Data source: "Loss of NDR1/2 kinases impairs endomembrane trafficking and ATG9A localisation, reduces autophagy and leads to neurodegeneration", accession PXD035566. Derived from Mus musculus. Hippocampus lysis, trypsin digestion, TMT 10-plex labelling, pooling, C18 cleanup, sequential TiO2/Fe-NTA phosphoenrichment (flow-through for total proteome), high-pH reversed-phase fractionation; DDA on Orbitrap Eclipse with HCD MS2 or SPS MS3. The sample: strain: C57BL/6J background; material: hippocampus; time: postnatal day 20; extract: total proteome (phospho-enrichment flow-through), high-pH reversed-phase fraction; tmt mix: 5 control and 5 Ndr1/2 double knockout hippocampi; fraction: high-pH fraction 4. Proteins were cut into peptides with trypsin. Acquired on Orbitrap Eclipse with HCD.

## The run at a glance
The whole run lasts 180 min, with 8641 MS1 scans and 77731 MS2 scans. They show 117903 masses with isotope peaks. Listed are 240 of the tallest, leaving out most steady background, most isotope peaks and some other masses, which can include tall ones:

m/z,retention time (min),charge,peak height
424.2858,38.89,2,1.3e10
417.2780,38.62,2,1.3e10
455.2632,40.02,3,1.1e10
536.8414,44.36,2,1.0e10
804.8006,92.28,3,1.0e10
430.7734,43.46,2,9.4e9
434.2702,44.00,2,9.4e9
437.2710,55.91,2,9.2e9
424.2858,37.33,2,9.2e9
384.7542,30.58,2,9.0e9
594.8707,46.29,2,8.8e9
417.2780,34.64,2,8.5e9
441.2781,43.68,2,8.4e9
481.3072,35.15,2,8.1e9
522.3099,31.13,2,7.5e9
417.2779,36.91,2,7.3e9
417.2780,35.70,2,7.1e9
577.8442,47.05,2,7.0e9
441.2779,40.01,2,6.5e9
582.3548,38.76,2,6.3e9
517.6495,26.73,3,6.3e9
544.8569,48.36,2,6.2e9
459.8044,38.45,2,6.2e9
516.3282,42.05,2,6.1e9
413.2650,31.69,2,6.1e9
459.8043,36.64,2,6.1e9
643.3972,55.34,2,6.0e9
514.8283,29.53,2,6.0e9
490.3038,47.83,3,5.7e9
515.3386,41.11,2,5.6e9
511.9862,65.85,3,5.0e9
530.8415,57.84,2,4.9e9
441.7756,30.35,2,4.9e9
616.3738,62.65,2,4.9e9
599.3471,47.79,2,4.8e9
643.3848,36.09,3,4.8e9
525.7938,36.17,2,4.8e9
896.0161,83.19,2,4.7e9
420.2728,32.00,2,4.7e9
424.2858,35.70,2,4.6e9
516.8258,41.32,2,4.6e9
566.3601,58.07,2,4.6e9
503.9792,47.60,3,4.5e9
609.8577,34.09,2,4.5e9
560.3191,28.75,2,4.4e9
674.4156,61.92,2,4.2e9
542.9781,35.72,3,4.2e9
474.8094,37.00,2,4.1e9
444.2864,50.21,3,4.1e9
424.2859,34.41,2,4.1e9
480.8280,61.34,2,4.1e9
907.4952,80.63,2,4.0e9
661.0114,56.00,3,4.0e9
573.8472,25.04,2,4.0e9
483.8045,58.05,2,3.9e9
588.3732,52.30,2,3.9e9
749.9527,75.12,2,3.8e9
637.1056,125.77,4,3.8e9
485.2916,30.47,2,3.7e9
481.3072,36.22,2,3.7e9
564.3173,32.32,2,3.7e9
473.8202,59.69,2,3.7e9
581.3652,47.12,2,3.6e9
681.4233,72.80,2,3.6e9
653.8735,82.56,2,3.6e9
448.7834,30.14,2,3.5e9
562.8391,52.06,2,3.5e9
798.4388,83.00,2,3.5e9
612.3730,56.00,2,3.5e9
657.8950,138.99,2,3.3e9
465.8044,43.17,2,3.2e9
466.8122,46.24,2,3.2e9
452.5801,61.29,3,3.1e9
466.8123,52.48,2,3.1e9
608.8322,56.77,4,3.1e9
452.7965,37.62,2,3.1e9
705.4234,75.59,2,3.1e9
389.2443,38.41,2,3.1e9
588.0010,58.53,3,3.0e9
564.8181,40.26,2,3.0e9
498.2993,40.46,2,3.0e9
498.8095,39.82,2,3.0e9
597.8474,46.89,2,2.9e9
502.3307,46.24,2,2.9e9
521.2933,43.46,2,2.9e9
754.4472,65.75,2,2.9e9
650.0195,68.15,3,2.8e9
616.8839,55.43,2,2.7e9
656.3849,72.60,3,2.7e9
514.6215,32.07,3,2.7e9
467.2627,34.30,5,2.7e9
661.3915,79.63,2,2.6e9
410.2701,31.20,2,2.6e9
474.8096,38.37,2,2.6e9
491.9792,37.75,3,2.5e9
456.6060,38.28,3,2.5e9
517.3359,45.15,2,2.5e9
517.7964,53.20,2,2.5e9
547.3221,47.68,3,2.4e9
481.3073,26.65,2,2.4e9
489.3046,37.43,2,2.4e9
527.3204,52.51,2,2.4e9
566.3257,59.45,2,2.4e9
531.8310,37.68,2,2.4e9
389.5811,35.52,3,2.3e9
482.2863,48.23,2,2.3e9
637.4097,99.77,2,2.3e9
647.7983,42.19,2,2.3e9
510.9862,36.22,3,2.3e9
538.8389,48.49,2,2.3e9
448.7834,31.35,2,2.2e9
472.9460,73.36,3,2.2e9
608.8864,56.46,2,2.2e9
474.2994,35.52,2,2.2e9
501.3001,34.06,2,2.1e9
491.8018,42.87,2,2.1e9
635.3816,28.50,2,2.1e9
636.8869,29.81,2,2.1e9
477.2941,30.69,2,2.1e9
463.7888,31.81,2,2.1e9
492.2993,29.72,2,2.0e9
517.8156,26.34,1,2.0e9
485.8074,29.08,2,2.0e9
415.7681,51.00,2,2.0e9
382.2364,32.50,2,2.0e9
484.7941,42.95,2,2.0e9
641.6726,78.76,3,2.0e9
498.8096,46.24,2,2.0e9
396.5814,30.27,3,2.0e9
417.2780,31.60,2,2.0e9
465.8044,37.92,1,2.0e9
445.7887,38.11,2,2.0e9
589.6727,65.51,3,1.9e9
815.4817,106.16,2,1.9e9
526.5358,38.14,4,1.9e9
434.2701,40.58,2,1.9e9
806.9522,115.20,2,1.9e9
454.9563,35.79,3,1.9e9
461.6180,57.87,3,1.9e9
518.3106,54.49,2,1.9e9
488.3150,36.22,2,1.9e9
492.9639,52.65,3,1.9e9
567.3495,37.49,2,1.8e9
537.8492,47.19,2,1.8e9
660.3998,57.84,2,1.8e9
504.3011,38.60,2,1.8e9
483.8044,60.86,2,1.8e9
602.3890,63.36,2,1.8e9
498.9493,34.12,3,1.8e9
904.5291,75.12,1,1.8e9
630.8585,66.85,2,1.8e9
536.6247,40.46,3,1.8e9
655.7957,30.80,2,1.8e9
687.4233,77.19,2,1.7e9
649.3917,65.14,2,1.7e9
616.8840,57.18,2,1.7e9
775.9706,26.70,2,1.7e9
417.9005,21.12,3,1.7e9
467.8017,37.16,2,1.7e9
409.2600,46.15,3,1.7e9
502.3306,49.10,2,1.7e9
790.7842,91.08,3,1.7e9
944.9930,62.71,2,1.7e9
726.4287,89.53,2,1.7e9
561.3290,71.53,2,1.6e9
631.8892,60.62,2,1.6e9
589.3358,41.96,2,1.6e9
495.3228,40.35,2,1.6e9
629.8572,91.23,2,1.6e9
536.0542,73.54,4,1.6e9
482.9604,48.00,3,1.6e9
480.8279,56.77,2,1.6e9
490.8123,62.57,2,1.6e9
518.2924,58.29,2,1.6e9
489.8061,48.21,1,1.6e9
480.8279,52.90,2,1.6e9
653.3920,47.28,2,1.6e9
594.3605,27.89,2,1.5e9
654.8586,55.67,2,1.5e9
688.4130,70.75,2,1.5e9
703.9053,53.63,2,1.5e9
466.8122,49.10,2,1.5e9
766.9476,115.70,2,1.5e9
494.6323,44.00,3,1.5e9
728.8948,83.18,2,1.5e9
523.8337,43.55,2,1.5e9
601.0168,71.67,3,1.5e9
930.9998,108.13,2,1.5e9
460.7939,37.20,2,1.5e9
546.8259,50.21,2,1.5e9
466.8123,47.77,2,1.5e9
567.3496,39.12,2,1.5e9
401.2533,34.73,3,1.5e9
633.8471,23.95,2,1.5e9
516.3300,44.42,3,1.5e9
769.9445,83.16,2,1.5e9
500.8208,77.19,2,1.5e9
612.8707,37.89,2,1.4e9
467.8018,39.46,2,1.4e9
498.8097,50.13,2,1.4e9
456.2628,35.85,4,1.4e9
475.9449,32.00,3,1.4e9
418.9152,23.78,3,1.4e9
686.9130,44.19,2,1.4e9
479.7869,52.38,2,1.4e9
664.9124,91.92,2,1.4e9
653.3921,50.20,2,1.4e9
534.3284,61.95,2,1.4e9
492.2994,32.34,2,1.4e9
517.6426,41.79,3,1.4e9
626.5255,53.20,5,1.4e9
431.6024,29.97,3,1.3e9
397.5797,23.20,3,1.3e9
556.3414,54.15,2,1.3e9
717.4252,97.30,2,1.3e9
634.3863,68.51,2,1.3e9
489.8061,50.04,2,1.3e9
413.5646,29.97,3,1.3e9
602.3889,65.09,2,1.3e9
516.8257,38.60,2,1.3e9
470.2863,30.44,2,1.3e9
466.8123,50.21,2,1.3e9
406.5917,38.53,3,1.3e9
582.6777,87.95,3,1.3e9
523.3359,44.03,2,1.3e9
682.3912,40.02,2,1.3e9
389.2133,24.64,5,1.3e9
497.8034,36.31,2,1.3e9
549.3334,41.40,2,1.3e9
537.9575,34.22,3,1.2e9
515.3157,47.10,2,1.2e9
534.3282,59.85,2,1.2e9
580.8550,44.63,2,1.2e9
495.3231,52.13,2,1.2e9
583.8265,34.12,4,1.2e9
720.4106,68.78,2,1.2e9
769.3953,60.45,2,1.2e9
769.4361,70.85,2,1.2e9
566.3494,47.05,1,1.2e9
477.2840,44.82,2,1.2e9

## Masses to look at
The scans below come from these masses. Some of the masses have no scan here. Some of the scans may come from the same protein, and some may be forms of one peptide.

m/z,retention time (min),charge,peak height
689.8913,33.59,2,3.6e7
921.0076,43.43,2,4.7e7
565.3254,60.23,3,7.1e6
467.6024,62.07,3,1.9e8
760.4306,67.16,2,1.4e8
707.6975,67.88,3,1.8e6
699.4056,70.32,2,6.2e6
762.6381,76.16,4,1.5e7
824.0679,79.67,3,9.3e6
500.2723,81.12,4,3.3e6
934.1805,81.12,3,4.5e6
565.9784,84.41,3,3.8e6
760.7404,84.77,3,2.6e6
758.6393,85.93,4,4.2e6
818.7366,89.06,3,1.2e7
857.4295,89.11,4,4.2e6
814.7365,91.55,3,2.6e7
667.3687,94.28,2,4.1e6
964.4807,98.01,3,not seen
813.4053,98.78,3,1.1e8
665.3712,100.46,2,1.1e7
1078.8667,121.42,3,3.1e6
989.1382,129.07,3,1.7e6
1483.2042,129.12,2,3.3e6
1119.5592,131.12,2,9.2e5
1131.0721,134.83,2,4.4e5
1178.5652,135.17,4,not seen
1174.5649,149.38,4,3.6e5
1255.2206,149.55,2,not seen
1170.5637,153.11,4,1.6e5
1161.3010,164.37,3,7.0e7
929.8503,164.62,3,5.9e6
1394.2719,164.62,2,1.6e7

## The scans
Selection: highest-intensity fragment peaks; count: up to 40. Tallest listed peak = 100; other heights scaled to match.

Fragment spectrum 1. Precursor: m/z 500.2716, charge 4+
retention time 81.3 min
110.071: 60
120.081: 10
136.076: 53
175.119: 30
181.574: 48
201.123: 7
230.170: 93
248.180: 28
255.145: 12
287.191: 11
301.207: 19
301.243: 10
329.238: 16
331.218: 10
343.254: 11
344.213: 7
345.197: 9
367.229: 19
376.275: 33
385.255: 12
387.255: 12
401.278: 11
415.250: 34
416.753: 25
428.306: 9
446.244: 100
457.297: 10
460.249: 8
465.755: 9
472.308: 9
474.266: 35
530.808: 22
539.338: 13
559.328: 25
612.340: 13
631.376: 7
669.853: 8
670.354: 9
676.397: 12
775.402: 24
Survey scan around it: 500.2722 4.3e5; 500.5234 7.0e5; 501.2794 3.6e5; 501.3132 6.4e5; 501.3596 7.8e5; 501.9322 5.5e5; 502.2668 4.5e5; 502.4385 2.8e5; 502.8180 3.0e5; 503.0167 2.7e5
ID: [TMT6plex]-TDLTDYLN[Deamidated]RHYK[TMT6plex]
Match confidence: very high
Source protein: Cytochrome b-c1 complex subunit 1, mitochondrial (Uqcrc1, Q9CZ13)
What each peak is: H immonium 110.07; Y immonium 136.08; intact tag 230.17; b1 331.22; y1 376.28; y4++ 416.75; b2 446.24; y5-NH3++ 465.76; y5++ 474.27; y6++ 530.81; y2 539.34; b3 559.33; y7++ 612.34; y8++ 669.85; y8++ M+1 670.35; y3 676.40; b5 775.40

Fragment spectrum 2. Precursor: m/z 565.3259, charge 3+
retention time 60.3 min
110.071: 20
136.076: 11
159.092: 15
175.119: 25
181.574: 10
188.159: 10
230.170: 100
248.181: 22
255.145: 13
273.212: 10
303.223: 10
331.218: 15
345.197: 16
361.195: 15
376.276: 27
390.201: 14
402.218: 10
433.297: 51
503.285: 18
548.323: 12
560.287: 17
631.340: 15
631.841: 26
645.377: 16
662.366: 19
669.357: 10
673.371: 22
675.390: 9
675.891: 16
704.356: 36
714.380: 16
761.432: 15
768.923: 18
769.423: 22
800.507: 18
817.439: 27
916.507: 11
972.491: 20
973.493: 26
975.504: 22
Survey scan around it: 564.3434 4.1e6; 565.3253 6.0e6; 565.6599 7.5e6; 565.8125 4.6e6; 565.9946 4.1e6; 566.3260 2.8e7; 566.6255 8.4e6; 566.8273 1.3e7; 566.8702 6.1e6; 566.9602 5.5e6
ID: [TMT6plex]-DGYRLVVNDGK[TMT6plex]
Match confidence: very high
Source protein: Adenosine 5'-monophosphoramidase HINT2 (Hint2, Q9D0S9)
What each peak is: Y immonium 136.08; intact tag 230.17; b1 345.20; b4++ 361.20; y1 376.28; b2 402.22; y2 433.30; y3 548.32; b9++ 631.34; y4 662.37; y10++ 675.39; b4-NH3 704.36; y5 761.43; b5-NH3 817.44; b6-NH3 916.51

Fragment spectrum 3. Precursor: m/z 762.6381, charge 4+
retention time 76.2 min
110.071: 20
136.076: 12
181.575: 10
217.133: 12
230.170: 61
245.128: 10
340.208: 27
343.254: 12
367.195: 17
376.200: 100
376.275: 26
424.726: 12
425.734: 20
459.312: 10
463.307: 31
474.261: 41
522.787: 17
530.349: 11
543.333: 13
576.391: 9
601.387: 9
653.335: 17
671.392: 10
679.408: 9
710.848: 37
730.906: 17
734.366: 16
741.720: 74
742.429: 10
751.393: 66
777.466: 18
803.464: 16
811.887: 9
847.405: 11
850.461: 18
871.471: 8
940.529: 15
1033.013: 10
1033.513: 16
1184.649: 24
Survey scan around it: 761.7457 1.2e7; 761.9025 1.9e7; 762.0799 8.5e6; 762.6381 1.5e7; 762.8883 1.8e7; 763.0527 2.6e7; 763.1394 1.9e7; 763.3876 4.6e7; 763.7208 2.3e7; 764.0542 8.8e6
ID: [TMT6plex]-RSYDVPPPPM[Oxidation]EPDHPFYSNISK[TMT6plex]
Match confidence: high
Source protein: Phosphoglycerate mutase 1 (Pgam1, Q9DBJ1)
What each peak is: H immonium 110.07; Y immonium 136.08; int(PF-CO) 217.13; intact tag 230.17; int(PF) 245.13; b4-H2O++ 367.20; b4++ 376.20; y1 376.28; b5++ 425.73; y2 463.31; b6++ 474.26; b7++ 522.79; y3 576.39; b4-NH3 734.37; b4 751.39; y5 777.47; b5 850.46; y6 940.53; y8 1184.65

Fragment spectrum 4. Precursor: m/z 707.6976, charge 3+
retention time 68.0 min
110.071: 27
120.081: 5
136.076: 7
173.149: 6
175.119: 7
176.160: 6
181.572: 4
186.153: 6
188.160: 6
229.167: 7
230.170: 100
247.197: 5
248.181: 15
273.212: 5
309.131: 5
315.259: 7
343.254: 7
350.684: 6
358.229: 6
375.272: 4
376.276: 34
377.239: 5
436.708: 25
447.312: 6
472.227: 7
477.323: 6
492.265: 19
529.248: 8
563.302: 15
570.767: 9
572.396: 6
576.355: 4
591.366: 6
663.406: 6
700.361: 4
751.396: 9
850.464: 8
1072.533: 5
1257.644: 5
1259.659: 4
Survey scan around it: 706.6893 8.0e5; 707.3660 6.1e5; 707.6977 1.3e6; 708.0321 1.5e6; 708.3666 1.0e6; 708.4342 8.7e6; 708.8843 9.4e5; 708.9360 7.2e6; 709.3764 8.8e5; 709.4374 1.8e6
ID: [TMT6plex]-FN[Deamidated]AHGDANTIVC[Carbamidomethyl]NTK[TMT6plex]
Match confidence: very high
Source protein: Galectin-1 (Lgals1, P16045)
What each peak is: H immonium 110.07; F immonium 120.08; intact tag 230.17; b4++ 350.68; y1 376.28; b1 377.24; b6++ 436.71; b7++ 472.23; y2 477.32; b2 492.27; b8++ 529.25; b3 563.30; b9-H2O++ 570.77; y3 591.37; b4 700.36; y4 751.40; y5 850.46

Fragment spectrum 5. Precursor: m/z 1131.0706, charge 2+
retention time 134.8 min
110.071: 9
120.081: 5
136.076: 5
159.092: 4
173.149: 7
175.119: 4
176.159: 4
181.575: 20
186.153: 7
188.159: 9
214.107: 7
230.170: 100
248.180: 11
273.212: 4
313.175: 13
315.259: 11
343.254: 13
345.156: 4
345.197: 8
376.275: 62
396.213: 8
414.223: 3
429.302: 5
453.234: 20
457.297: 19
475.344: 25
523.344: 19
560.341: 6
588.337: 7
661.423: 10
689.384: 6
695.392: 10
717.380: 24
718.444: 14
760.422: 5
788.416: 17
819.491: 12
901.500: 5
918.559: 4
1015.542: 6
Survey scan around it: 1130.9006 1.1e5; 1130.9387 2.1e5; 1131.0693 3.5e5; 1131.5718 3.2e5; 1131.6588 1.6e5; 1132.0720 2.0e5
ID: [TMT6plex]-LNMEAINYMAADGDFK[TMT6plex]
Match confidence: very high
Source protein: Galectin-1 (Lgals1, P16045)
What each peak is: F immonium 120.08; Y immonium 136.08; intact tag 230.17; a1 315.26; b1 343.25; y1 376.28; a2 429.30; b2 457.30; y2 523.34; a3 560.34; b3 588.34; a4 689.38; y4 695.39; b4 717.38; a5 760.42; b5 788.42; b6 901.50; b7 1015.54

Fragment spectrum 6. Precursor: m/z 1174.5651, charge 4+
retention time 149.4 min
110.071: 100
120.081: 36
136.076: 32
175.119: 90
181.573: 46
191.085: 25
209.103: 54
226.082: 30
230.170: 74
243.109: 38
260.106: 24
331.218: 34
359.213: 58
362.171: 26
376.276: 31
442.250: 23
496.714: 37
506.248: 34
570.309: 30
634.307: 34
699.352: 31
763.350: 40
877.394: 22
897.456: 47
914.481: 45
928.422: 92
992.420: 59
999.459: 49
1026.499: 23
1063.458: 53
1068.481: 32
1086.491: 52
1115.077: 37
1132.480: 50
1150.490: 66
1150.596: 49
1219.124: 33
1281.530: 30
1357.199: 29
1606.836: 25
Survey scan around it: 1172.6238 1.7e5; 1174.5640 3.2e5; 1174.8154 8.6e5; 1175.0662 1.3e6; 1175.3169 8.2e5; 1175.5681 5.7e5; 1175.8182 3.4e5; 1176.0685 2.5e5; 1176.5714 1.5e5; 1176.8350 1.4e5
ID: [TMT6plex]-EM[Oxidation]QENDASMQNVVFDYLHATAFQGTPLAQAVEGPSENVRR
Match confidence: high
Source protein: Cytochrome b-c1 complex subunit 1, mitochondrial (Uqcrc1, Q9CZ13)
What each peak is: H immonium 110.07; F immonium 120.08; Y immonium 136.08; y1 175.12; int(HA) 209.10; intact tag 230.17; int(QN) 243.11; int(MQ) 260.11; y2 331.22; b1 359.21; int(VFD) 362.17; b2-CH4SO 442.25; b2 506.25; b3-CH4SO 570.31; b3 634.31; b4-CH4SO 699.35; b4 763.35; b5 877.39; y8-NH3 897.46; y8 914.48; b6-CH4SO 928.42; b6 992.42; b7-CH4SO 999.46; y9-NH3 1026.50; b7 1063.46; b8-CH4SO 1086.49; b8-H2O 1132.48; b8 1150.49; b9 1281.53

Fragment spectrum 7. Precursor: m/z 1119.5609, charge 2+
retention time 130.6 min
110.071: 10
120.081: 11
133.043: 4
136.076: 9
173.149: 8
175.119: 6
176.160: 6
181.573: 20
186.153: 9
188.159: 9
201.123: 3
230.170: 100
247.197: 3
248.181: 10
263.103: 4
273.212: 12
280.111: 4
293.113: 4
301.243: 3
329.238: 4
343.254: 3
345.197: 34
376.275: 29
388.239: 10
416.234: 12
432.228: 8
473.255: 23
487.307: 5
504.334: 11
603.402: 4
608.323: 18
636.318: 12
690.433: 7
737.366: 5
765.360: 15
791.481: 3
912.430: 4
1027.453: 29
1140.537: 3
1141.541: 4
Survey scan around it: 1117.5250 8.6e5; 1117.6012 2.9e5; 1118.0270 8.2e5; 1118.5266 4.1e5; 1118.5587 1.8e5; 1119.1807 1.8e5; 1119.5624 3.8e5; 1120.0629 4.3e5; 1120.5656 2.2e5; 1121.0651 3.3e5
ID: [TMT6plex]-DAGYEFDIC[Carbamidomethyl]FTSVQK[TMT6plex]
Match confidence: very high
Source protein: Phosphoglycerate mutase 1 (Pgam1, Q9DBJ1)
What each peak is: F immonium 120.08; C(cam) immonium 133.04; Y immonium 136.08; intact tag 230.17; int(FD) 263.10; int(YE) 293.11; b1 345.20; y1 376.28; a2 388.24; b2 416.23; b3 473.26; y2-NH3 487.31; y2 504.33; y3 603.40; a4 608.32; b4 636.32; y4 690.43; a5 737.37; b5 765.36; y5 791.48; b6 912.43; b7 1027.45; b8 1140.54; b8 M+1 1141.54

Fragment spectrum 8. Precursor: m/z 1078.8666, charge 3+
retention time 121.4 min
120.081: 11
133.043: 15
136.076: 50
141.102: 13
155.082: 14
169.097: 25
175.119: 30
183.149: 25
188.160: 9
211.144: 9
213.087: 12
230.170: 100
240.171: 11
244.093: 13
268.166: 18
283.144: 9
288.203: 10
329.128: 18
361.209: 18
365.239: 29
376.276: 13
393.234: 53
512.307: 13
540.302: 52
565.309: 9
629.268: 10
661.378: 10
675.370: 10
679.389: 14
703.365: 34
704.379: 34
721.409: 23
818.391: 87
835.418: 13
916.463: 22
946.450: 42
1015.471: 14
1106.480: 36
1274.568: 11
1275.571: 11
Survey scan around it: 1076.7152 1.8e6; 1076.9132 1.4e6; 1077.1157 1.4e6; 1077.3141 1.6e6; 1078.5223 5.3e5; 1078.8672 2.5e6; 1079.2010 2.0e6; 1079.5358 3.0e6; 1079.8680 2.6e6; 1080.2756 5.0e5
ID: [TMT6plex]-YFYDQC[Carbamidomethyl]PAVAGYGPIEQLPDYNRIR
Match confidence: high
Source protein: Cytochrome b-c1 complex subunit 1, mitochondrial (Uqcrc1, Q9CZ13)
What each peak is: F immonium 120.08; C(cam) immonium 133.04; Y immonium 136.08; int(PA-CO) 141.10; int(GP) 155.08; int(PA) 169.10; y1 175.12; int(PI-CO) 183.15; int(PI) 211.14; int(PD) 213.09; intact tag 230.17; int(DQ) 244.09; int(PAV) 268.17; y2 288.20; int(C[Carbamidomethyl]PA) 329.13; y5++ 361.21; a1 365.24; b1 393.23; a2 512.31; b2 540.30; a3 675.37; b3 703.37; y5-NH3 704.38; y5 721.41; b4 818.39; y7-NH3 916.46; b5 946.45; b6 1106.48; b8 1274.57; b8 M+1 1275.57

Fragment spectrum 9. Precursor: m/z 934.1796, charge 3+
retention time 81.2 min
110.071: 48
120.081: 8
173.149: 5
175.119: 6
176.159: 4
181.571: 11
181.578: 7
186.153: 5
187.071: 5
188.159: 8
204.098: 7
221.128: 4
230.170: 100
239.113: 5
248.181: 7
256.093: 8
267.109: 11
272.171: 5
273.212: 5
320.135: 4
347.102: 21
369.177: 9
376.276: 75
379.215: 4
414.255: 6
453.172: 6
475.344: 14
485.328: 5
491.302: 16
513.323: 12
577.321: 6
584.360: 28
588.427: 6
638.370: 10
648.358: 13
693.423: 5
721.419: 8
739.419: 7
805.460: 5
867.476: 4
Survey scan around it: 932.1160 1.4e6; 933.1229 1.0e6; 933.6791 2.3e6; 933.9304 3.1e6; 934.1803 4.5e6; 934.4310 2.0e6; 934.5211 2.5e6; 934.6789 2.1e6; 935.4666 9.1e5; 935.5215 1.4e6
ID: unassigned

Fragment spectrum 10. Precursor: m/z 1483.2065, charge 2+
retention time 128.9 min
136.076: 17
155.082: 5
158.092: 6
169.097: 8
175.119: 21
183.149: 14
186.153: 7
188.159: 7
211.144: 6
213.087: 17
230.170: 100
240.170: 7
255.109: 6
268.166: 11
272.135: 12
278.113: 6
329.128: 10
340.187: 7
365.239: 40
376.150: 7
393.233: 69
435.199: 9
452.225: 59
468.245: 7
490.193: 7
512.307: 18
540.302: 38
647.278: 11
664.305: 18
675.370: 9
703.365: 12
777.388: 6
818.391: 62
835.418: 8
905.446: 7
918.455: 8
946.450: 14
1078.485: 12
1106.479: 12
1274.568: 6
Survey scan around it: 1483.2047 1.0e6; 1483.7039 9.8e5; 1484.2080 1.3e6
Relative to scan 8, the neutral mass is about 269.18 Da lighter. Recurring here: that scan's b1, b2, b3, b4, b5, b6, b8 and y1. Moved by the same mass: scan 8's y5 to 452.23 (y3 here).
ID: [TMT6plex]-YFYDQC[Carbamidomethyl]PAVAGYGPIEQLPDYNR
Match confidence: very high
Source protein: Cytochrome b-c1 complex subunit 1, mitochondrial (Uqcrc1, Q9CZ13)
What each peak is: Y immonium 136.08; int(GP) 155.08; y1-NH3 158.09; int(PA) 169.10; y1 175.12; int(PI-CO) 183.15; int(PI) 211.14; int(PD) 213.09; intact tag 230.17; int(PAV) 268.17; y2-NH3 272.14; int(YN) 278.11; int(C[Carbamidomethyl]PA) 329.13; int(PIE) 340.19; a1 365.24; int(PDY) 376.15; b1 393.23; y3-NH3 435.20; y3 452.23; int(PIEQ) 468.25; int(PDYN) 490.19; a2 512.31; b2 540.30; y5-NH3 647.28; y5 664.31; a3 675.37; b3 703.37; y6 777.39; b4 818.39; y7 905.45; a5 918.46; b5 946.45; a6 1078.49; b6 1106.48; b8 1274.57

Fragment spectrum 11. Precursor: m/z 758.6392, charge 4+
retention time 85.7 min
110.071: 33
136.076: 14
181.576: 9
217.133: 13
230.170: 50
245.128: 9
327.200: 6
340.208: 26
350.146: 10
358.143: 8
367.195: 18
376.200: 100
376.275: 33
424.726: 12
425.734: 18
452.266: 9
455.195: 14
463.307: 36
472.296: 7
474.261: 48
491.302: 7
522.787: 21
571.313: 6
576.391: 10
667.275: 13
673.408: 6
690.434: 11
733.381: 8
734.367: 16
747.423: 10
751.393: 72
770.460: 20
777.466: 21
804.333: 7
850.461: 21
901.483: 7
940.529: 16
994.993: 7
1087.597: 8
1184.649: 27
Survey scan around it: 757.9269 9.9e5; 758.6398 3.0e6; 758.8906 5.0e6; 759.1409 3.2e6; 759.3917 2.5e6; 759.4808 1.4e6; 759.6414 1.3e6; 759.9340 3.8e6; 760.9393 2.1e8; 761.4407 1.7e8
Against scan 3, this peptide measures about 16.00 Da lighter. Shared peaks include scan 3's b6++, b7++, y1, y2, y3, y5, y6 and y8.
ID: [TMT6plex]-RSYDVPPPPMEPDHPFYSNISK[TMT6plex]
Match confidence: very high
Source protein: Phosphoglycerate mutase 1 (Pgam1, Q9DBJ1)
What each peak is: H immonium 110.07; Y immonium 136.08; int(PF-CO) 217.13; intact tag 230.17; int(PF) 245.13; int(PDH) 350.15; int(PME) 358.14; b4-H2O++ 367.20; b4++ 376.20; y1 376.28; b5++ 425.73; int(PPME) 455.20; y2 463.31; b6++ 474.26; b7++ 522.79; b8++ 571.31; y3 576.39; int(PPMEPD) 667.28; y4-NH3 673.41; y4 690.43; b4-H2O 733.38; b4-NH3 734.37; b4 751.39; y5 777.47; b5 850.46; y6 940.53; y7 1087.60; y8 1184.65

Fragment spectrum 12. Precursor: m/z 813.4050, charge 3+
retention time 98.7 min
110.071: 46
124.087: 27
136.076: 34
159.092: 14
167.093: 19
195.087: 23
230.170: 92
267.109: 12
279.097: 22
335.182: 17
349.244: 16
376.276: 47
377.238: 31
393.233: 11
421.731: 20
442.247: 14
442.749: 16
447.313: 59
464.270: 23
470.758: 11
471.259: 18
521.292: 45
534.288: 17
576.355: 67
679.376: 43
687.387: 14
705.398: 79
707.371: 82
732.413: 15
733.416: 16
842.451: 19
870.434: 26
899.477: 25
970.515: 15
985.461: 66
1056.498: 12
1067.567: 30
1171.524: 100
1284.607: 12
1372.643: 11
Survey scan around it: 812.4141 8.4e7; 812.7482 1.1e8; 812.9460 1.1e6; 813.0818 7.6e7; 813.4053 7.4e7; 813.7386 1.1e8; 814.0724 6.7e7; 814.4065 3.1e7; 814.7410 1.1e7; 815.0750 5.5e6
ID: [TMT6plex]-FSGWYDADLSPAGHEEAK[TMT6plex]
Match confidence: very high
Source protein: Phosphoglycerate mutase 1 (Pgam1, Q9DBJ1)
What each peak is: H immonium 110.07; Y immonium 136.08; W immonium 159.09; int(GH-CO) 167.09; int(GH) 195.09; intact tag 230.17; int(HE) 267.11; int(YD) 279.10; a1 349.24; y1 376.28; b1 377.24; y5++ 421.73; y2 447.31; b2 464.27; b3 521.29; y8++ 534.29; y3 576.36; a4 679.38; y4-H2O 687.39; y4 705.40; b4 707.37; y5 842.45; b5 870.43; y6 899.48; y7 970.52; b6 985.46; b7 1056.50; y8 1067.57; b8 1171.52; b9 1284.61

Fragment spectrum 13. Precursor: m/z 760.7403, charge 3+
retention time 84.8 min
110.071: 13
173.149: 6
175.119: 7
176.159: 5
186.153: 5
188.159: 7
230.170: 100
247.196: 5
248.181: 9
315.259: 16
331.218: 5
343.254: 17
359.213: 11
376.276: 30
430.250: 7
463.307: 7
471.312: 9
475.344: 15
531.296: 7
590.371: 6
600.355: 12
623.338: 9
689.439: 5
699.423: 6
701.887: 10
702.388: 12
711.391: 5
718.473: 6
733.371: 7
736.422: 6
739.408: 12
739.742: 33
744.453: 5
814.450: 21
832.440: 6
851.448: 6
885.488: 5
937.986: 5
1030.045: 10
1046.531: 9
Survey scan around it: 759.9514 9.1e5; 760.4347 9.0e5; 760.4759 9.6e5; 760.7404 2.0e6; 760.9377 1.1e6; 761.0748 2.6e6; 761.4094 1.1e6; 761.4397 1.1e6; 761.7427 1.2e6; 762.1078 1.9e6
ID: [TMT6plex]-IQEVDAQM[Oxidation]LRDIC[Carbamidomethyl]SK[TMT6plex]
Match confidence: very high
Source protein: Cytochrome b-c1 complex subunit 1, mitochondrial (Uqcrc1, Q9CZ13)
What each peak is: intact tag 230.17; a1 315.26; b1 343.25; y1 376.28; y2 463.31; b2 471.31; b3 600.36; y3 623.34; b4 699.42; y4 736.42; p-CH4SO+++ 739.41; b5 814.45; y5 851.45; b6 885.49

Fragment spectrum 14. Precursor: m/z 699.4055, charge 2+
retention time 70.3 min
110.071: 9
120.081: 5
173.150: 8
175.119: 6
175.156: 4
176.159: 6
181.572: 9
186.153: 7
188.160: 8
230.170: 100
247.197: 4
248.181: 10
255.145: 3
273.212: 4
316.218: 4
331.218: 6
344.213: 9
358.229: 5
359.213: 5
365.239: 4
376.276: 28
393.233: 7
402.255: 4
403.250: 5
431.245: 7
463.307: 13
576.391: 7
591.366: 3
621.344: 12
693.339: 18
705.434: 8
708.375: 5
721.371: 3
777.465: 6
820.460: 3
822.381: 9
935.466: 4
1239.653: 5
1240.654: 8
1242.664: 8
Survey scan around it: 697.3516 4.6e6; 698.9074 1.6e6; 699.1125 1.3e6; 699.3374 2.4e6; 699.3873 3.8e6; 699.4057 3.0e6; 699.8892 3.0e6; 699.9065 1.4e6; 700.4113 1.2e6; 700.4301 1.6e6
ID: [TMT6plex]-YLDSVTNK[TMT6plex]
Match confidence: very high
Source protein: TBC1 domain family member 9 (Tbc1d9, Q3UYK3)
What each peak is: intact tag 230.17; a1 365.24; y1 376.28; b1 393.23; y3 591.37; b3 621.34; b4 708.38; y5 777.47

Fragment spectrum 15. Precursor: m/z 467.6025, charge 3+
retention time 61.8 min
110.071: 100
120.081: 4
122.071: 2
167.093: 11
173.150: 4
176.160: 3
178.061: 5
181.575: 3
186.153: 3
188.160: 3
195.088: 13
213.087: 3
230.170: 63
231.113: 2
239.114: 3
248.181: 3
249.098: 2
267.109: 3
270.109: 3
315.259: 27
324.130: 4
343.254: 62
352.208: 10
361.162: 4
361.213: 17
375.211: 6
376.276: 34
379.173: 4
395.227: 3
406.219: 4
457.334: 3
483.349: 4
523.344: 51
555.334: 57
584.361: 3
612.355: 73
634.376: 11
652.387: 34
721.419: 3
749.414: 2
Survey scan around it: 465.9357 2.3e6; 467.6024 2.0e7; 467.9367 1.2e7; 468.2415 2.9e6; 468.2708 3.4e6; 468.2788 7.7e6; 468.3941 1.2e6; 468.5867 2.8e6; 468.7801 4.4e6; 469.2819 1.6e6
ID: [TMT6plex]-LPDGHEFK[TMT6plex]
Match confidence: very high
Source protein: Galectin-1 (Lgals1, P16045)
What each peak is: H immonium 110.07; F immonium 120.08; int(GH-CO) 167.09; int(GH) 195.09; int(PD) 213.09; intact tag 230.17; int(HE-CO) 239.11; int(HE-H2O) 249.10; int(HE) 267.11; int(PDG) 270.11; a1 315.26; int(GHE) 324.13; b1 343.25; b5++ 375.21; y1 376.28; y4++ 395.23; y2 523.34; b3 555.33; a4 584.36; b4 612.36; y3-H2O 634.38; y3 652.39; a5 721.42; b5 749.41

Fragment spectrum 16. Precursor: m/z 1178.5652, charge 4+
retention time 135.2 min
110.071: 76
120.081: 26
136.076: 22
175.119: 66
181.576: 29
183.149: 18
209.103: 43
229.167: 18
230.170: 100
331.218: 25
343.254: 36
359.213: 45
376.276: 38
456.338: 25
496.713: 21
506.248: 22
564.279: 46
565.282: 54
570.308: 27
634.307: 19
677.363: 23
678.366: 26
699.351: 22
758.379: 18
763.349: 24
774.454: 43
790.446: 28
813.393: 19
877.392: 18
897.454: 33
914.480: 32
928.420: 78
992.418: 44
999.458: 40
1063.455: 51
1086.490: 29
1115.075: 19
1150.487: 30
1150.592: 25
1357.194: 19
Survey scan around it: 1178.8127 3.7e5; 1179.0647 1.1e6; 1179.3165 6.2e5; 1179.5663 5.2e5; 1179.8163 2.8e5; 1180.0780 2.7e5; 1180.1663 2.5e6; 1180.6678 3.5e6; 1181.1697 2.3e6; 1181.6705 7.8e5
Relative to scan 6, the neutral mass is about 16.00 Da heavier. The peaks in common include scan 6's b4, b5, b6, b7, b8, y1, y2 and y8.
ID: [TMT6plex]-EM[Oxidation]QENDASM[Oxidation]QNVVFDYLHATAFQGTPLAQAVEGPSENVRR
Match confidence: high
Source protein: Cytochrome b-c1 complex subunit 1, mitochondrial (Uqcrc1, Q9CZ13)
What each peak is: H immonium 110.07; F immonium 120.08; Y immonium 136.08; y1 175.12; intact tag 230.17; y2 331.22; b1 359.21; b2 506.25; b3-CH4SO 570.31; b3 634.31; b4-CH4SO 699.35; b4 763.35; b5-CH4SO 813.39; b5 877.39; y8-NH3 897.45; y8 914.48; b6-CH4SO 928.42; b6 992.42; b7-CH4SO 999.46; b7 1063.46; b8-CH4SO 1086.49; b8 1150.49

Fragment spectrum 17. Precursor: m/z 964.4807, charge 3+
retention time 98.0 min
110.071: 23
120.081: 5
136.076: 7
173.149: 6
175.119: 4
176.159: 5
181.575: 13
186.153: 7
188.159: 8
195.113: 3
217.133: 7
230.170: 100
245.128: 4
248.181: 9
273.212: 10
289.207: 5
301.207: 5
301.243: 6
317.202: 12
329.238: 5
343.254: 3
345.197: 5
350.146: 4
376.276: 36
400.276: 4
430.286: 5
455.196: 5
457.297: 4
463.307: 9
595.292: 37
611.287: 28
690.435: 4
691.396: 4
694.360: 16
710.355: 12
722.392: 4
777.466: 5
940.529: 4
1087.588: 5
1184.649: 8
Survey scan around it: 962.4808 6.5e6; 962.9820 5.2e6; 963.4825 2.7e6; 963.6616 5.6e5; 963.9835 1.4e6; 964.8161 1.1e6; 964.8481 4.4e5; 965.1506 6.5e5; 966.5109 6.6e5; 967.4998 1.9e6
Against scan 3, this peptide measures about 156.10 Da lighter. The peaks in common include scan 3's y1, y2, y5, y6 and y8. Shifted by that mass: scan 3's b4 to 595.29 (b3 here), b5 to 694.36 (b4 here).
ID: [TMT6plex]-SYDVPPPPM[Oxidation]EPDHPFYSNISK[TMT6plex]
Match confidence: very high
Source protein: Phosphoglycerate mutase 1 (Pgam1, Q9DBJ1)
What each peak is: H immonium 110.07; F immonium 120.08; Y immonium 136.08; int(PP) 195.11; int(PF-CO) 217.13; intact tag 230.17; int(PF) 245.13; a1 289.21; b1 317.20; int(PDH) 350.15; y1 376.28; y2 463.31; b3 595.29; y4 690.44; b4 694.36; y10-NH3++ 710.36; y5 777.47; y6 940.53; y7 1087.59; y8 1184.65

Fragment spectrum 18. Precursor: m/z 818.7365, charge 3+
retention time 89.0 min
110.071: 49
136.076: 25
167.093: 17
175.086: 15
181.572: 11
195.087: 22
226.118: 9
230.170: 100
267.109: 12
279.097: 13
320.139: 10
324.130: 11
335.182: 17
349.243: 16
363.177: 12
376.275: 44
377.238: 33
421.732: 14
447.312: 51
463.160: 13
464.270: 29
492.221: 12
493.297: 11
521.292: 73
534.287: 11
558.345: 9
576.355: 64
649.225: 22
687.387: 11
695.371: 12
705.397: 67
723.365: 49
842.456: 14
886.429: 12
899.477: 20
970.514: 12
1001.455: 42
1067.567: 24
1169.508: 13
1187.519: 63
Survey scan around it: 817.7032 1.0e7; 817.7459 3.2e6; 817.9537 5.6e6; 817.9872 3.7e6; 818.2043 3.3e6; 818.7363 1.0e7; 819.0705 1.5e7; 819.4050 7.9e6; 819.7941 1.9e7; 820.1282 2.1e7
Compared with scan 12, the neutral mass is about 15.99 Da heavier. The peaks in common include scan 12's y3, y4, y5, y5++, y6, y7, y8 and y8++. Moved by the same mass: scan 12's b4 to 723.37, b5 to 886.43, b6 to 1001.46, b8 to 1187.52.
ID: [TMT6plex]-FSGW[Oxidation]YDADLSPAGHEEAK[TMT6plex]
Match confidence: high
Source protein: Phosphoglycerate mutase 1 (Pgam1, Q9DBJ1)
What each peak is: H immonium 110.07; Y immonium 136.08; int(GH-CO) 167.09; int(GH) 195.09; int(PAG) 226.12; intact tag 230.17; int(HE) 267.11; int(YD) 279.10; int(GHE) 324.13; a1 349.24; int(PAGH) 363.18; y1 376.28; b1 377.24; y5++ 421.73; y2 447.31; b2 464.27; int(PAGHE) 492.22; a3 493.30; b3 521.29; y8++ 534.29; y3-H2O 558.35; y3 576.36; y4-H2O 687.39; a4 695.37; y4 705.40; b4 723.37; y5 842.46; b5 886.43; y6 899.48; y7 970.51; b6 1001.46; y8 1067.57; b8-H2O 1169.51; b8 1187.52

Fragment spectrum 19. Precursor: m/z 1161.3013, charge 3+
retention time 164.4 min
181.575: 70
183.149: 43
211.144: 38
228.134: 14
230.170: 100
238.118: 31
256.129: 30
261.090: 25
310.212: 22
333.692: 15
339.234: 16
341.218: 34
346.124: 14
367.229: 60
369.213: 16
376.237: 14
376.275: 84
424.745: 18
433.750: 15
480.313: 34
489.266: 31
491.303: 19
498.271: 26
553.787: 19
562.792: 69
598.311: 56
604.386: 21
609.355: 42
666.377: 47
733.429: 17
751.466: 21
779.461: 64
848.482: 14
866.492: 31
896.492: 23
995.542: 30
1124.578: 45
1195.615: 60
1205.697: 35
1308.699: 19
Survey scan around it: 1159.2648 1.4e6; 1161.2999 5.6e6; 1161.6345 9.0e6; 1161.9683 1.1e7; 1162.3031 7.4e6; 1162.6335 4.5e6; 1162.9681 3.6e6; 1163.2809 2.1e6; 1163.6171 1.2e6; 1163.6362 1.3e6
ID: [TMT6plex]-HLEGLSEEAIMELNLPTGIPIVYELDK[TMT6plex]
Match confidence: very high
Source protein: Phosphoglycerate mutase 1 (Pgam1, Q9DBJ1)
What each peak is: int(LP-CO) 183.15; int(LP) 211.14; int(LN) 228.13; intact tag 230.17; int(PTG-H2O) 238.12; int(PTG) 256.13; int(ME) 261.09; int(PIV) 310.21; b4++ 333.69; a1 339.23; int(LNL) 341.22; int(SEE) 346.12; b1 367.23; int(LPTG) 369.21; y1 376.28; b6-H2O++ 424.75; b6++ 433.75; b2 480.31; b7-H2O++ 489.27; y2 491.30; b7++ 498.27; b8-H2O++ 553.79; b8++ 562.79; b9++ 598.31; y3 604.39; b3 609.36; b4 666.38; y4 733.43; a5 751.47; b5 779.46; b6-H2O 848.48; b6 866.49; y5 896.49; b7 995.54; b8 1124.58; b9 1195.62; y8 1205.70; b10 1308.70

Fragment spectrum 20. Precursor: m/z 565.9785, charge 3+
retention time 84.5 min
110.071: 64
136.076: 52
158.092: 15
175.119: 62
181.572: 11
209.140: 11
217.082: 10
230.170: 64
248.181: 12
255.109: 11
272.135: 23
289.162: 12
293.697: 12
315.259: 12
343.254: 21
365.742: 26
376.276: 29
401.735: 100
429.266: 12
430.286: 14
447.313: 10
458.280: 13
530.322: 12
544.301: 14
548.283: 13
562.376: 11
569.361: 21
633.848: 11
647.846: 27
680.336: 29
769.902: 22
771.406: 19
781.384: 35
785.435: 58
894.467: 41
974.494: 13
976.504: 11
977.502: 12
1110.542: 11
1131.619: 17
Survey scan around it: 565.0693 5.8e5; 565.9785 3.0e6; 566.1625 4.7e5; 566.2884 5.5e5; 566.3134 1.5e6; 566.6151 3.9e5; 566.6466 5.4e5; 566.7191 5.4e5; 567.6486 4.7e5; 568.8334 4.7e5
ID: [TMT6plex]-LSRTDLTDYLNR
Match confidence: very high
Source protein: Cytochrome b-c1 complex subunit 1, mitochondrial (Uqcrc1, Q9CZ13)
What each peak is: Y immonium 136.08; y1-NH3 158.09; y1 175.12; int(TD) 217.08; intact tag 230.17; y2-NH3 272.14; y2 289.16; b3++ 293.70; a1 315.26; b1 343.25; b5++ 401.74; b2 430.29; b6++ 458.28; y4-NH3 548.28; b3-NH3 569.36; b9++ 647.85; y5 680.34; y6 781.38; b5-NH3 785.44; y7 894.47; y9 1110.54; b8 1131.62

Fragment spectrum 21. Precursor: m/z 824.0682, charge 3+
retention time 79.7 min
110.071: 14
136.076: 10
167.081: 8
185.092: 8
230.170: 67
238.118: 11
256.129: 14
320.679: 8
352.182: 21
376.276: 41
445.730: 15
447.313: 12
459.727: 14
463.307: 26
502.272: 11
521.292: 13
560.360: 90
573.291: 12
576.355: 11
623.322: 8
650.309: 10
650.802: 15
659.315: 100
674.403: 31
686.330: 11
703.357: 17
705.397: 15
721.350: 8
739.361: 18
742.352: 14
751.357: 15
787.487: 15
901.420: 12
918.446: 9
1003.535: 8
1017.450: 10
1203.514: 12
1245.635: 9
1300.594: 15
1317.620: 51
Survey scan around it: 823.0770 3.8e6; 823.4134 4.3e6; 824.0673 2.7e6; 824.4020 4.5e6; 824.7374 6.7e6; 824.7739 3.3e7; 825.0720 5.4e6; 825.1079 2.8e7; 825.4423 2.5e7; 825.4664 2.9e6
ID: [TMT6plex]-FSGW[Dioxidation]YDADLSPAGHEEAK[TMT6plex]
Match confidence: low
Source protein: Phosphoglycerate mutase 1 (Pgam1, Q9DBJ1), if the peptide is right
What each peak is: H immonium 110.07; Y immonium 136.08; intact tag 230.17; int(SPA-H2O) 238.12; int(SPA) 256.13; y1 376.28; y2 447.31; b3 521.29; y3 576.36; y4 705.40; b4-H2O 721.35; b4 739.36; b6 1017.45; b8 1203.51

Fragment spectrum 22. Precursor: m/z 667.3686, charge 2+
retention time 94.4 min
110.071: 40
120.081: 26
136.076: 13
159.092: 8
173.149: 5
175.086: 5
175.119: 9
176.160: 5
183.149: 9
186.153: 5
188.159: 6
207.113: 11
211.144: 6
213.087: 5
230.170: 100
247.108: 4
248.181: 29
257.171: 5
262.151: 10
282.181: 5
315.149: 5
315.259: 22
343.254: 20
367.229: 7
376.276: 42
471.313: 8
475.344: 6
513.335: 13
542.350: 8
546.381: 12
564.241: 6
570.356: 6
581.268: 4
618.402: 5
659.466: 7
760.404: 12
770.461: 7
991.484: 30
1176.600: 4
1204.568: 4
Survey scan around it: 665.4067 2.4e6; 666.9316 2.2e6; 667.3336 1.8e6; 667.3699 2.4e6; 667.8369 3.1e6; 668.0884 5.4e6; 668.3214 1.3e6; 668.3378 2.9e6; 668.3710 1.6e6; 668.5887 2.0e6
ID: [TMT6plex]-IPLAEW[Trp->Kynurenin]ESR
Match confidence: high
Source protein: Cytochrome b-c1 complex subunit 1, mitochondrial (Uqcrc1, Q9CZ13)
What each peak is: W immonium 159.09; y1 175.12; intact tag 230.17; y2 262.15; int(PLA) 282.18; a1 315.26; b1 343.25; y4-NH3 564.24; y4 581.27; y8 991.48

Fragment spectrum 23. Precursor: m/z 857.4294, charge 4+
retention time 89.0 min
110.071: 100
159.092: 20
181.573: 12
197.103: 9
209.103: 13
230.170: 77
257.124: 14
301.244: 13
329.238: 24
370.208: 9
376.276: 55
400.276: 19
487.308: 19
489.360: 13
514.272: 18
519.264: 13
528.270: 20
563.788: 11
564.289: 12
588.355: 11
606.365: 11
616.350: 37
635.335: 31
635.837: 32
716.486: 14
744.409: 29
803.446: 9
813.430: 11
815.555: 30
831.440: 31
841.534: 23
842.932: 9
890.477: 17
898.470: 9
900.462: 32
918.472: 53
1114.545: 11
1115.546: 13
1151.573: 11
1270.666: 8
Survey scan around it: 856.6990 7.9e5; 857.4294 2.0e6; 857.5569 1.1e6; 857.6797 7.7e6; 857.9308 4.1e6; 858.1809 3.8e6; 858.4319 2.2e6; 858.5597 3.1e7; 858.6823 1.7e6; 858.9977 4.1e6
ID: [TMT6plex]-VASEQSSHATC[Carbamidomethyl]TVGVWIDAGSRYETEK[TMT6plex]
Match confidence: very high
Source protein: Cytochrome b-c1 complex subunit 1, mitochondrial (Uqcrc1, Q9CZ13)
What each peak is: H immonium 110.07; W immonium 159.09; int(HA) 209.10; intact tag 230.17; a1 301.24; b1 329.24; y1 376.28; b2 400.28; b3 487.31; b8-H2O++ 519.26; b8++ 528.27; b9++ 563.79; b9++ M+1 564.29; y3-H2O 588.36; y3 606.37; b4 616.35; y9++ 635.34; y9++ M+1 635.84; b5 744.41; a6 803.45; b6-H2O 813.43; b6 831.44; a7 890.48; y5 898.47; b7-H2O 900.46; b7 918.47

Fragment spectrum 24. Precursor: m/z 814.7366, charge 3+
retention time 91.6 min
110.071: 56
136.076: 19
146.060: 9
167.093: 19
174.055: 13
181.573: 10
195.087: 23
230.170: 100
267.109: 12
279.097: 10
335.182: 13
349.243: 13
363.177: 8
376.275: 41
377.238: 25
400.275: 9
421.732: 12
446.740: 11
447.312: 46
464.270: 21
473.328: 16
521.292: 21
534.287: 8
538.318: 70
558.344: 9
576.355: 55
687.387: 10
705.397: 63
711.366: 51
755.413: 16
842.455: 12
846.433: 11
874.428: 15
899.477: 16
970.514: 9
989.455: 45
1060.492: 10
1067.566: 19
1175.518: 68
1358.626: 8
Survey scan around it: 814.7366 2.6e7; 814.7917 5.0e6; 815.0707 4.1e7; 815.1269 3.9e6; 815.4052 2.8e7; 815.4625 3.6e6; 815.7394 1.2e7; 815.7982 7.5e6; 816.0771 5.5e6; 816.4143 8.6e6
Against scan 12, this peptide measures about 3.99 Da heavier. Recurring here: scan 12's y3, y4, y5, y5++, y6, y7, y8 and y8++. Moved by the same mass: that scan's b4 to 711.37, b5 to 874.43, b6 to 989.46, b7 to 1060.49, b8 to 1175.52.
ID: [TMT6plex]-FSGW[Trp->Kynurenin]YDADLSPAGHEEAK[TMT6plex]
Match confidence: high
Source protein: Phosphoglycerate mutase 1 (Pgam1, Q9DBJ1)
What each peak is: H immonium 110.07; Y immonium 136.08; int(GH-CO) 167.09; int(GH) 195.09; intact tag 230.17; int(HE) 267.11; int(YD) 279.10; a1 349.24; int(PAGH) 363.18; y1 376.28; b1 377.24; y5++ 421.73; y2 447.31; b2 464.27; b3 521.29; y8++ 534.29; y3-H2O 558.34; y3 576.36; y4-H2O 687.39; y4 705.40; b4 711.37; y5 842.46; a5 846.43; b5 874.43; y6 899.48; y7 970.51; b6 989.46; b7 1060.49; y8 1067.57; b8 1175.52

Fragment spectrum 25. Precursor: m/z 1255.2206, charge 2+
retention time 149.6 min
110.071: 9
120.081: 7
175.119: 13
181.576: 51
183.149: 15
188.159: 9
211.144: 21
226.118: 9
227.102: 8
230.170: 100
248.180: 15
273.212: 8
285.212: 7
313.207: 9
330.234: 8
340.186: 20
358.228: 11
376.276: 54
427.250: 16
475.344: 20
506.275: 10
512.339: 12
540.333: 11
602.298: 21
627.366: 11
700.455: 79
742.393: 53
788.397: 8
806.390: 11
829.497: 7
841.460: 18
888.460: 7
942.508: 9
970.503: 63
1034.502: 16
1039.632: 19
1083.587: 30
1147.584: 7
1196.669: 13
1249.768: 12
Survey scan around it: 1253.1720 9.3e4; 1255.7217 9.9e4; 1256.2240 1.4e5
ID: [TMT6plex]-M[Oxidation]NLSDVELIPLPLEPQVK[TMT6plex]
Match confidence: very high
Source protein: Phosphatidylinositol 3-kinase catalytic subunit type 3 (Pik3c3, Q6PF93)
What each peak is: intact tag 230.17; int(PLE) 340.19; y1 376.28; b2-CH4SO 427.25; y2 475.34; b3-CH4SO 540.33; b4-CH4SO 627.37; y4 700.46; b5-CH4SO 742.39; b5 806.39; y5 829.50; b6-CH4SO 841.46; b7-CH4SO 970.50; b7 1034.50; y7 1039.63; b8-CH4SO 1083.59; b8 1147.58; b9-CH4SO 1196.67; y9 1249.77

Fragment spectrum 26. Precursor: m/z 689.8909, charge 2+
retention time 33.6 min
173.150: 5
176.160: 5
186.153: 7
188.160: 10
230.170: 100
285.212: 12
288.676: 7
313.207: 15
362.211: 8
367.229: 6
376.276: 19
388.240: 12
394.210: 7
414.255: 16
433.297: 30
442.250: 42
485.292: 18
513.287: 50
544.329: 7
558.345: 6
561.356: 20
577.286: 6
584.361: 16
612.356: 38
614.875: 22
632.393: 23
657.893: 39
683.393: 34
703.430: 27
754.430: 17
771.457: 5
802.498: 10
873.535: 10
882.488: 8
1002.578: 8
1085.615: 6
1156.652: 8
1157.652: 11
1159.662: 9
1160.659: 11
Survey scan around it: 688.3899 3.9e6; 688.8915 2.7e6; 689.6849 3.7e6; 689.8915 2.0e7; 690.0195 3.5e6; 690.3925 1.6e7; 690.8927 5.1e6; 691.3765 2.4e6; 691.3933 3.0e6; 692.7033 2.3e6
ID: [TMT6plex]-M[Oxidation]EAVAAQGK[TMT6plex]
Match confidence: very high
Source protein: Phosphoglycerate mutase 1 (Pgam1, Q9DBJ1) (or a close relative)
What each peak is: intact tag 230.17; y1 376.28; y2 433.30; b2-CH4SO 442.25; b3-CH4SO 513.29; y3-NH3 544.33; y3 561.36; b3 577.29; b4-CH4SO 612.36; y4 632.39; p-CH4SO++ 657.89; b5-CH4SO 683.39; y5 703.43; b6-CH4SO 754.43; y6 802.50; y7 873.54; b7-CH4SO 882.49; y8 1002.58

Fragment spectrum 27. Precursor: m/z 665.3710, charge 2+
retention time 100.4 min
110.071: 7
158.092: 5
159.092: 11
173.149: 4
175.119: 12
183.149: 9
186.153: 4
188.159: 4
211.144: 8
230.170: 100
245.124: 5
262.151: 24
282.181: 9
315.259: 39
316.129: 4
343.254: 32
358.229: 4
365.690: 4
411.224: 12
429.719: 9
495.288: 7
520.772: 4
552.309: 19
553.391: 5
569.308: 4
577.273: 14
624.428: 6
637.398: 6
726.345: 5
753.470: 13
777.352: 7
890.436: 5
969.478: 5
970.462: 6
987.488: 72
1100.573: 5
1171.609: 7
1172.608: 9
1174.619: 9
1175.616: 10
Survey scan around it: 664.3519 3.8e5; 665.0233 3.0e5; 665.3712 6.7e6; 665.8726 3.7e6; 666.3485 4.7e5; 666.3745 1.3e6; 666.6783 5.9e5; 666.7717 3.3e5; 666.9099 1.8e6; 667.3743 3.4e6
Against scan 22, the neutral mass is about 4.00 Da lighter. The peaks in common include scan 22's b1, y1 and y2. Shifted by that mass: scan 22's y4 to 577.27, y8 to 987.49.
ID: [TMT6plex]-IPLAEWESR
Match confidence: very high
Source protein: Cytochrome b-c1 complex subunit 1, mitochondrial (Uqcrc1, Q9CZ13)
What each peak is: y1-NH3 158.09; W immonium 159.09; y1 175.12; int(PL-CO) 183.15; int(PL) 211.14; intact tag 230.17; y2-NH3 245.12; y2 262.15; int(PLA) 282.18; a1 315.26; int(EW) 316.13; b1 343.25; int(PLAE) 411.22; b3 553.39; y4 577.27; b4 624.43; int(PLAEWE) 726.35; b5 753.47; y6 777.35; y7 890.44; y8-H2O 969.48; y8-NH3 970.46; y8 987.49

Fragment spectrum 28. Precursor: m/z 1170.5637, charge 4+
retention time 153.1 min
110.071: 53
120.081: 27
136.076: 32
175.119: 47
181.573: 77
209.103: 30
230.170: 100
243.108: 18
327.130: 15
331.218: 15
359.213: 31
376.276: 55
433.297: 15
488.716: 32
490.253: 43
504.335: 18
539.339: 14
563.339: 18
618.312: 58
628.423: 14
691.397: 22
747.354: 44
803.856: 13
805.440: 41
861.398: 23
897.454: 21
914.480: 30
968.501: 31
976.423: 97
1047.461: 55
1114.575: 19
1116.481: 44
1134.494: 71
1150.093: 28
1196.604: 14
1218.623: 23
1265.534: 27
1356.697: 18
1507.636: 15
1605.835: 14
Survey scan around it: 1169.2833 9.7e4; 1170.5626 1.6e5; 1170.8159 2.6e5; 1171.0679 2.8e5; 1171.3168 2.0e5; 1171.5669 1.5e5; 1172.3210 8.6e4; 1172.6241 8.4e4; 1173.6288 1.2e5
Relative to scan 6, this peptide measures about 16.01 Da lighter. The peaks in common include that scan's b1, y1, y2 and y8. Moved by the same mass: scan 6's b2 to 490.25, b3 to 618.31, b4 to 747.35, b5 to 861.40, b6 to 976.42.
ID: [TMT6plex]-EMQENDASMQNVVFDYLHATAFQGTPLAQAVEGPSENVRR
Match confidence: high
Source protein: Cytochrome b-c1 complex subunit 1, mitochondrial (Uqcrc1, Q9CZ13)
What each peak is: H immonium 110.07; F immonium 120.08; Y immonium 136.08; y1 175.12; int(HA) 209.10; intact tag 230.17; int(QN) 243.11; y2 331.22; b1 359.21; b2 490.25; b3 618.31; b4 747.35; b5 861.40; y8-NH3 897.45; y8 914.48; b6 976.42; b7 1047.46; y21++ 1114.58; b8-H2O 1116.48; b8 1134.49; y22++ 1150.09; y11-NH3 1196.60; y23++ 1218.62; b9 1265.53; y25++ 1356.70; b11 1507.64; y15-NH3 1605.84

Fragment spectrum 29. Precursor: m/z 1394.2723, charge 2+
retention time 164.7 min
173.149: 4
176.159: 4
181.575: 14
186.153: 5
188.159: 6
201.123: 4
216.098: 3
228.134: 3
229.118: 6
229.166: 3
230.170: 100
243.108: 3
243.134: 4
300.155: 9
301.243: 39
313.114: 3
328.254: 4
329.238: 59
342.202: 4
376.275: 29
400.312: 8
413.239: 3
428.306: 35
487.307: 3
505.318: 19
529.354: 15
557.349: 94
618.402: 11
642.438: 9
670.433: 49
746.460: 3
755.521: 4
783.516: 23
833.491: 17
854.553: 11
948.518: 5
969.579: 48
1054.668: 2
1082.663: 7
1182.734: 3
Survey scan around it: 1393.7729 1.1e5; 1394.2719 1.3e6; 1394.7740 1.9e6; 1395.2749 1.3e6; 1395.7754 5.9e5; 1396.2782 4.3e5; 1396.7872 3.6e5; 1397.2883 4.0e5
ID: [TMT6plex]-VVELLADIVQNSSLEDSQIEK[TMT6plex]
Match confidence: very high
Source protein: Cytochrome b-c1 complex subunit 1, mitochondrial (Uqcrc1, Q9CZ13)
What each peak is: int(SL) 201.12; int(SQ) 216.10; int(VQ) 228.13; int(VE) 229.12; intact tag 230.17; int(QN) 243.11; int(EL) 243.13; int(LAD) 300.16; a1 301.24; b1 329.24; int(VEL) 342.20; y1 376.28; a2 400.31; int(LLAD) 413.24; b2 428.31; y2-H2O 487.31; y2 505.32; a3 529.35; b3 557.35; y3 618.40; a4 642.44; b4 670.43; y4 746.46; a5 755.52; b5 783.52; y5 833.49; b6 854.55; y6 948.52; b7 969.58; a8 1054.67; b8 1082.66

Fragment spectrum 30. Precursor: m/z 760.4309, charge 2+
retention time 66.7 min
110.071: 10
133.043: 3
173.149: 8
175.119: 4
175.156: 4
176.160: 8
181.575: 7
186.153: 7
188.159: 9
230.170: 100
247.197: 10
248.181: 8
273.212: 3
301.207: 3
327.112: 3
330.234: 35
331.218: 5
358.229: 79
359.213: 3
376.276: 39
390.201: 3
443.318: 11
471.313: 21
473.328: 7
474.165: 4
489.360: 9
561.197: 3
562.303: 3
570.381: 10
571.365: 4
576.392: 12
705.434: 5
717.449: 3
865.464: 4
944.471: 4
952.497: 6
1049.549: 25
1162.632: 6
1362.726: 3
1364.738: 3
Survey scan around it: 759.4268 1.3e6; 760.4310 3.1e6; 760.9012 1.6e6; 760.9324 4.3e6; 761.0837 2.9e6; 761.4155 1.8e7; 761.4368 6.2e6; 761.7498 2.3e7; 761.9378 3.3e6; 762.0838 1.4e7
ID: [TMT6plex]-QLPSC[Carbamidomethyl]ESLK[TMT6plex]
Match confidence: very high
Source protein: Phosphoglycerate mutase 1 (Pgam1, Q9DBJ1)
What each peak is: C(cam) immonium 133.04; intact tag 230.17; a1 330.23; b1 358.23; y1 376.28; a2 443.32; b2 471.31; int(PSC[Carbamidomethyl]E) 474.17; y2 489.36; int(PSC[Carbamidomethyl]ES) 561.20; y3 576.39; y4 705.43; y5 865.46; b6 944.47; y6 952.50; y7 1049.55; y8 1162.63

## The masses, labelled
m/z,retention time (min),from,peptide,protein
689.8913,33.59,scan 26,[TMT6plex]-M[Oxidation]EAVAAQGK[TMT6plex],Pgam1 (or a close relative)
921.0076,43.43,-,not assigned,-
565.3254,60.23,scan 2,[TMT6plex]-DGYRLVVNDGK[TMT6plex],Hint2
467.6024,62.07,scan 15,[TMT6plex]-LPDGHEFK[TMT6plex],Lgals1
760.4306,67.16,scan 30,[TMT6plex]-QLPSC[Carbamidomethyl]ESLK[TMT6plex],Pgam1
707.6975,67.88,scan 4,[TMT6plex]-FN[Deamidated]AHGDANTIVC[Carbamidomethyl]NTK[TMT6plex],Lgals1
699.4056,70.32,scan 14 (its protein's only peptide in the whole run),[TMT6plex]-YLDSVTNK[TMT6plex],Tbc1d9 (rests on one peptide)
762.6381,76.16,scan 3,[TMT6plex]-RSYDVPPPPM[Oxidation]EPDHPFYSNISK[TMT6plex],Pgam1
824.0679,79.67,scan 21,[TMT6plex]-FSGW[Dioxidation]YDADLSPAGHEEAK[TMT6plex] (only a guess),"Pgam1, if the peptide is right"
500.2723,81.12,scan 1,[TMT6plex]-TDLTDYLN[Deamidated]RHYK[TMT6plex],Uqcrc1
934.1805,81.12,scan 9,not assigned,-
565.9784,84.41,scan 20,[TMT6plex]-LSRTDLTDYLNR,Uqcrc1
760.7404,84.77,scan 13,[TMT6plex]-IQEVDAQM[Oxidation]LRDIC[Carbamidomethyl]SK[TMT6plex],Uqcrc1
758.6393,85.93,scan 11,[TMT6plex]-RSYDVPPPPMEPDHPFYSNISK[TMT6plex],Pgam1
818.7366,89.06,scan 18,[TMT6plex]-FSGW[Oxidation]YDADLSPAGHEEAK[TMT6plex],Pgam1
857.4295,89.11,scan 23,[TMT6plex]-VASEQSSHATC[Carbamidomethyl]TVGVWIDAGSRYETEK[TMT6plex],Uqcrc1
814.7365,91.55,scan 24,[TMT6plex]-FSGW[Trp->Kynurenin]YDADLSPAGHEEAK[TMT6plex],Pgam1
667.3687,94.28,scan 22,[TMT6plex]-IPLAEW[Trp->Kynurenin]ESR,Uqcrc1
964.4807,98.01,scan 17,[TMT6plex]-SYDVPPPPM[Oxidation]EPDHPFYSNISK[TMT6plex],Pgam1
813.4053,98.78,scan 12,[TMT6plex]-FSGWYDADLSPAGHEEAK[TMT6plex],Pgam1
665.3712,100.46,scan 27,[TMT6plex]-IPLAEWESR,Uqcrc1
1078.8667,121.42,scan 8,[TMT6plex]-YFYDQC[Carbamidomethyl]PAVAGYGPIEQLPDYNRIR,Uqcrc1
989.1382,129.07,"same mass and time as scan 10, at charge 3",[TMT6plex]-YFYDQC[Carbamidomethyl]PAVAGYGPIEQLPDYNR,Uqcrc1
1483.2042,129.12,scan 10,[TMT6plex]-YFYDQC[Carbamidomethyl]PAVAGYGPIEQLPDYNR,Uqcrc1
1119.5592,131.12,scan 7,[TMT6plex]-DAGYEFDIC[Carbamidomethyl]FTSVQK[TMT6plex],Pgam1
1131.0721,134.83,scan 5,[TMT6plex]-LNMEAINYMAADGDFK[TMT6plex],Lgals1
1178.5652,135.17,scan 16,[TMT6plex]-EM[Oxidation]QENDASM[Oxidation]QNVVFDYLHATAFQGTPLAQAVEGPSENVRR,Uqcrc1
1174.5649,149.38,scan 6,[TMT6plex]-EM[Oxidation]QENDASMQNVVFDYLHATAFQGTPLAQAVEGPSENVRR,Uqcrc1
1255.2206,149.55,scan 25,[TMT6plex]-M[Oxidation]NLSDVELIPLPLEPQVK[TMT6plex],Pik3c3
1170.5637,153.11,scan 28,[TMT6plex]-EMQENDASMQNVVFDYLHATAFQGTPLAQAVEGPSENVRR,Uqcrc1
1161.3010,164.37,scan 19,[TMT6plex]-HLEGLSEEAIMELNLPTGIPIVYELDK[TMT6plex],Pgam1
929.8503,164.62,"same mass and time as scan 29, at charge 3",[TMT6plex]-VVELLADIVQNSSLEDSQIEK[TMT6plex],Uqcrc1
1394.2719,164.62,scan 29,[TMT6plex]-VVELLADIVQNSSLEDSQIEK[TMT6plex],Uqcrc1

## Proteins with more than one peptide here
- Scans 1, 6, 8, 10, 13, 16, 20, 22, 23, 27, 28 and 29: 9 peptides of Cytochrome b-c1 complex subunit 1, mitochondrial (Uqcrc1, Q9CZ13). These scans cover residues 59-85, 143-163, 171-225 and 424-472 of its 480 residues.
- Scans 3, 7, 11, 12, 17, 18, 19, 24, 26 and 30: 7 peptides of Phosphoglycerate mutase 1 (Pgam1, Q9DBJ1). These scans cover residues 22-39, 47-61, 117-138, 149-157, 196-222 and 243-251 of its 254 residues. 1 of the peptides could also come from a close relative. Scan 21 may belong here too.
- Scans 4, 5 and 15: 3 peptides of Galectin-1 (Lgals1, P16045). These scans cover residues 50-64, 101-108 and 113-128 of its 135 residues.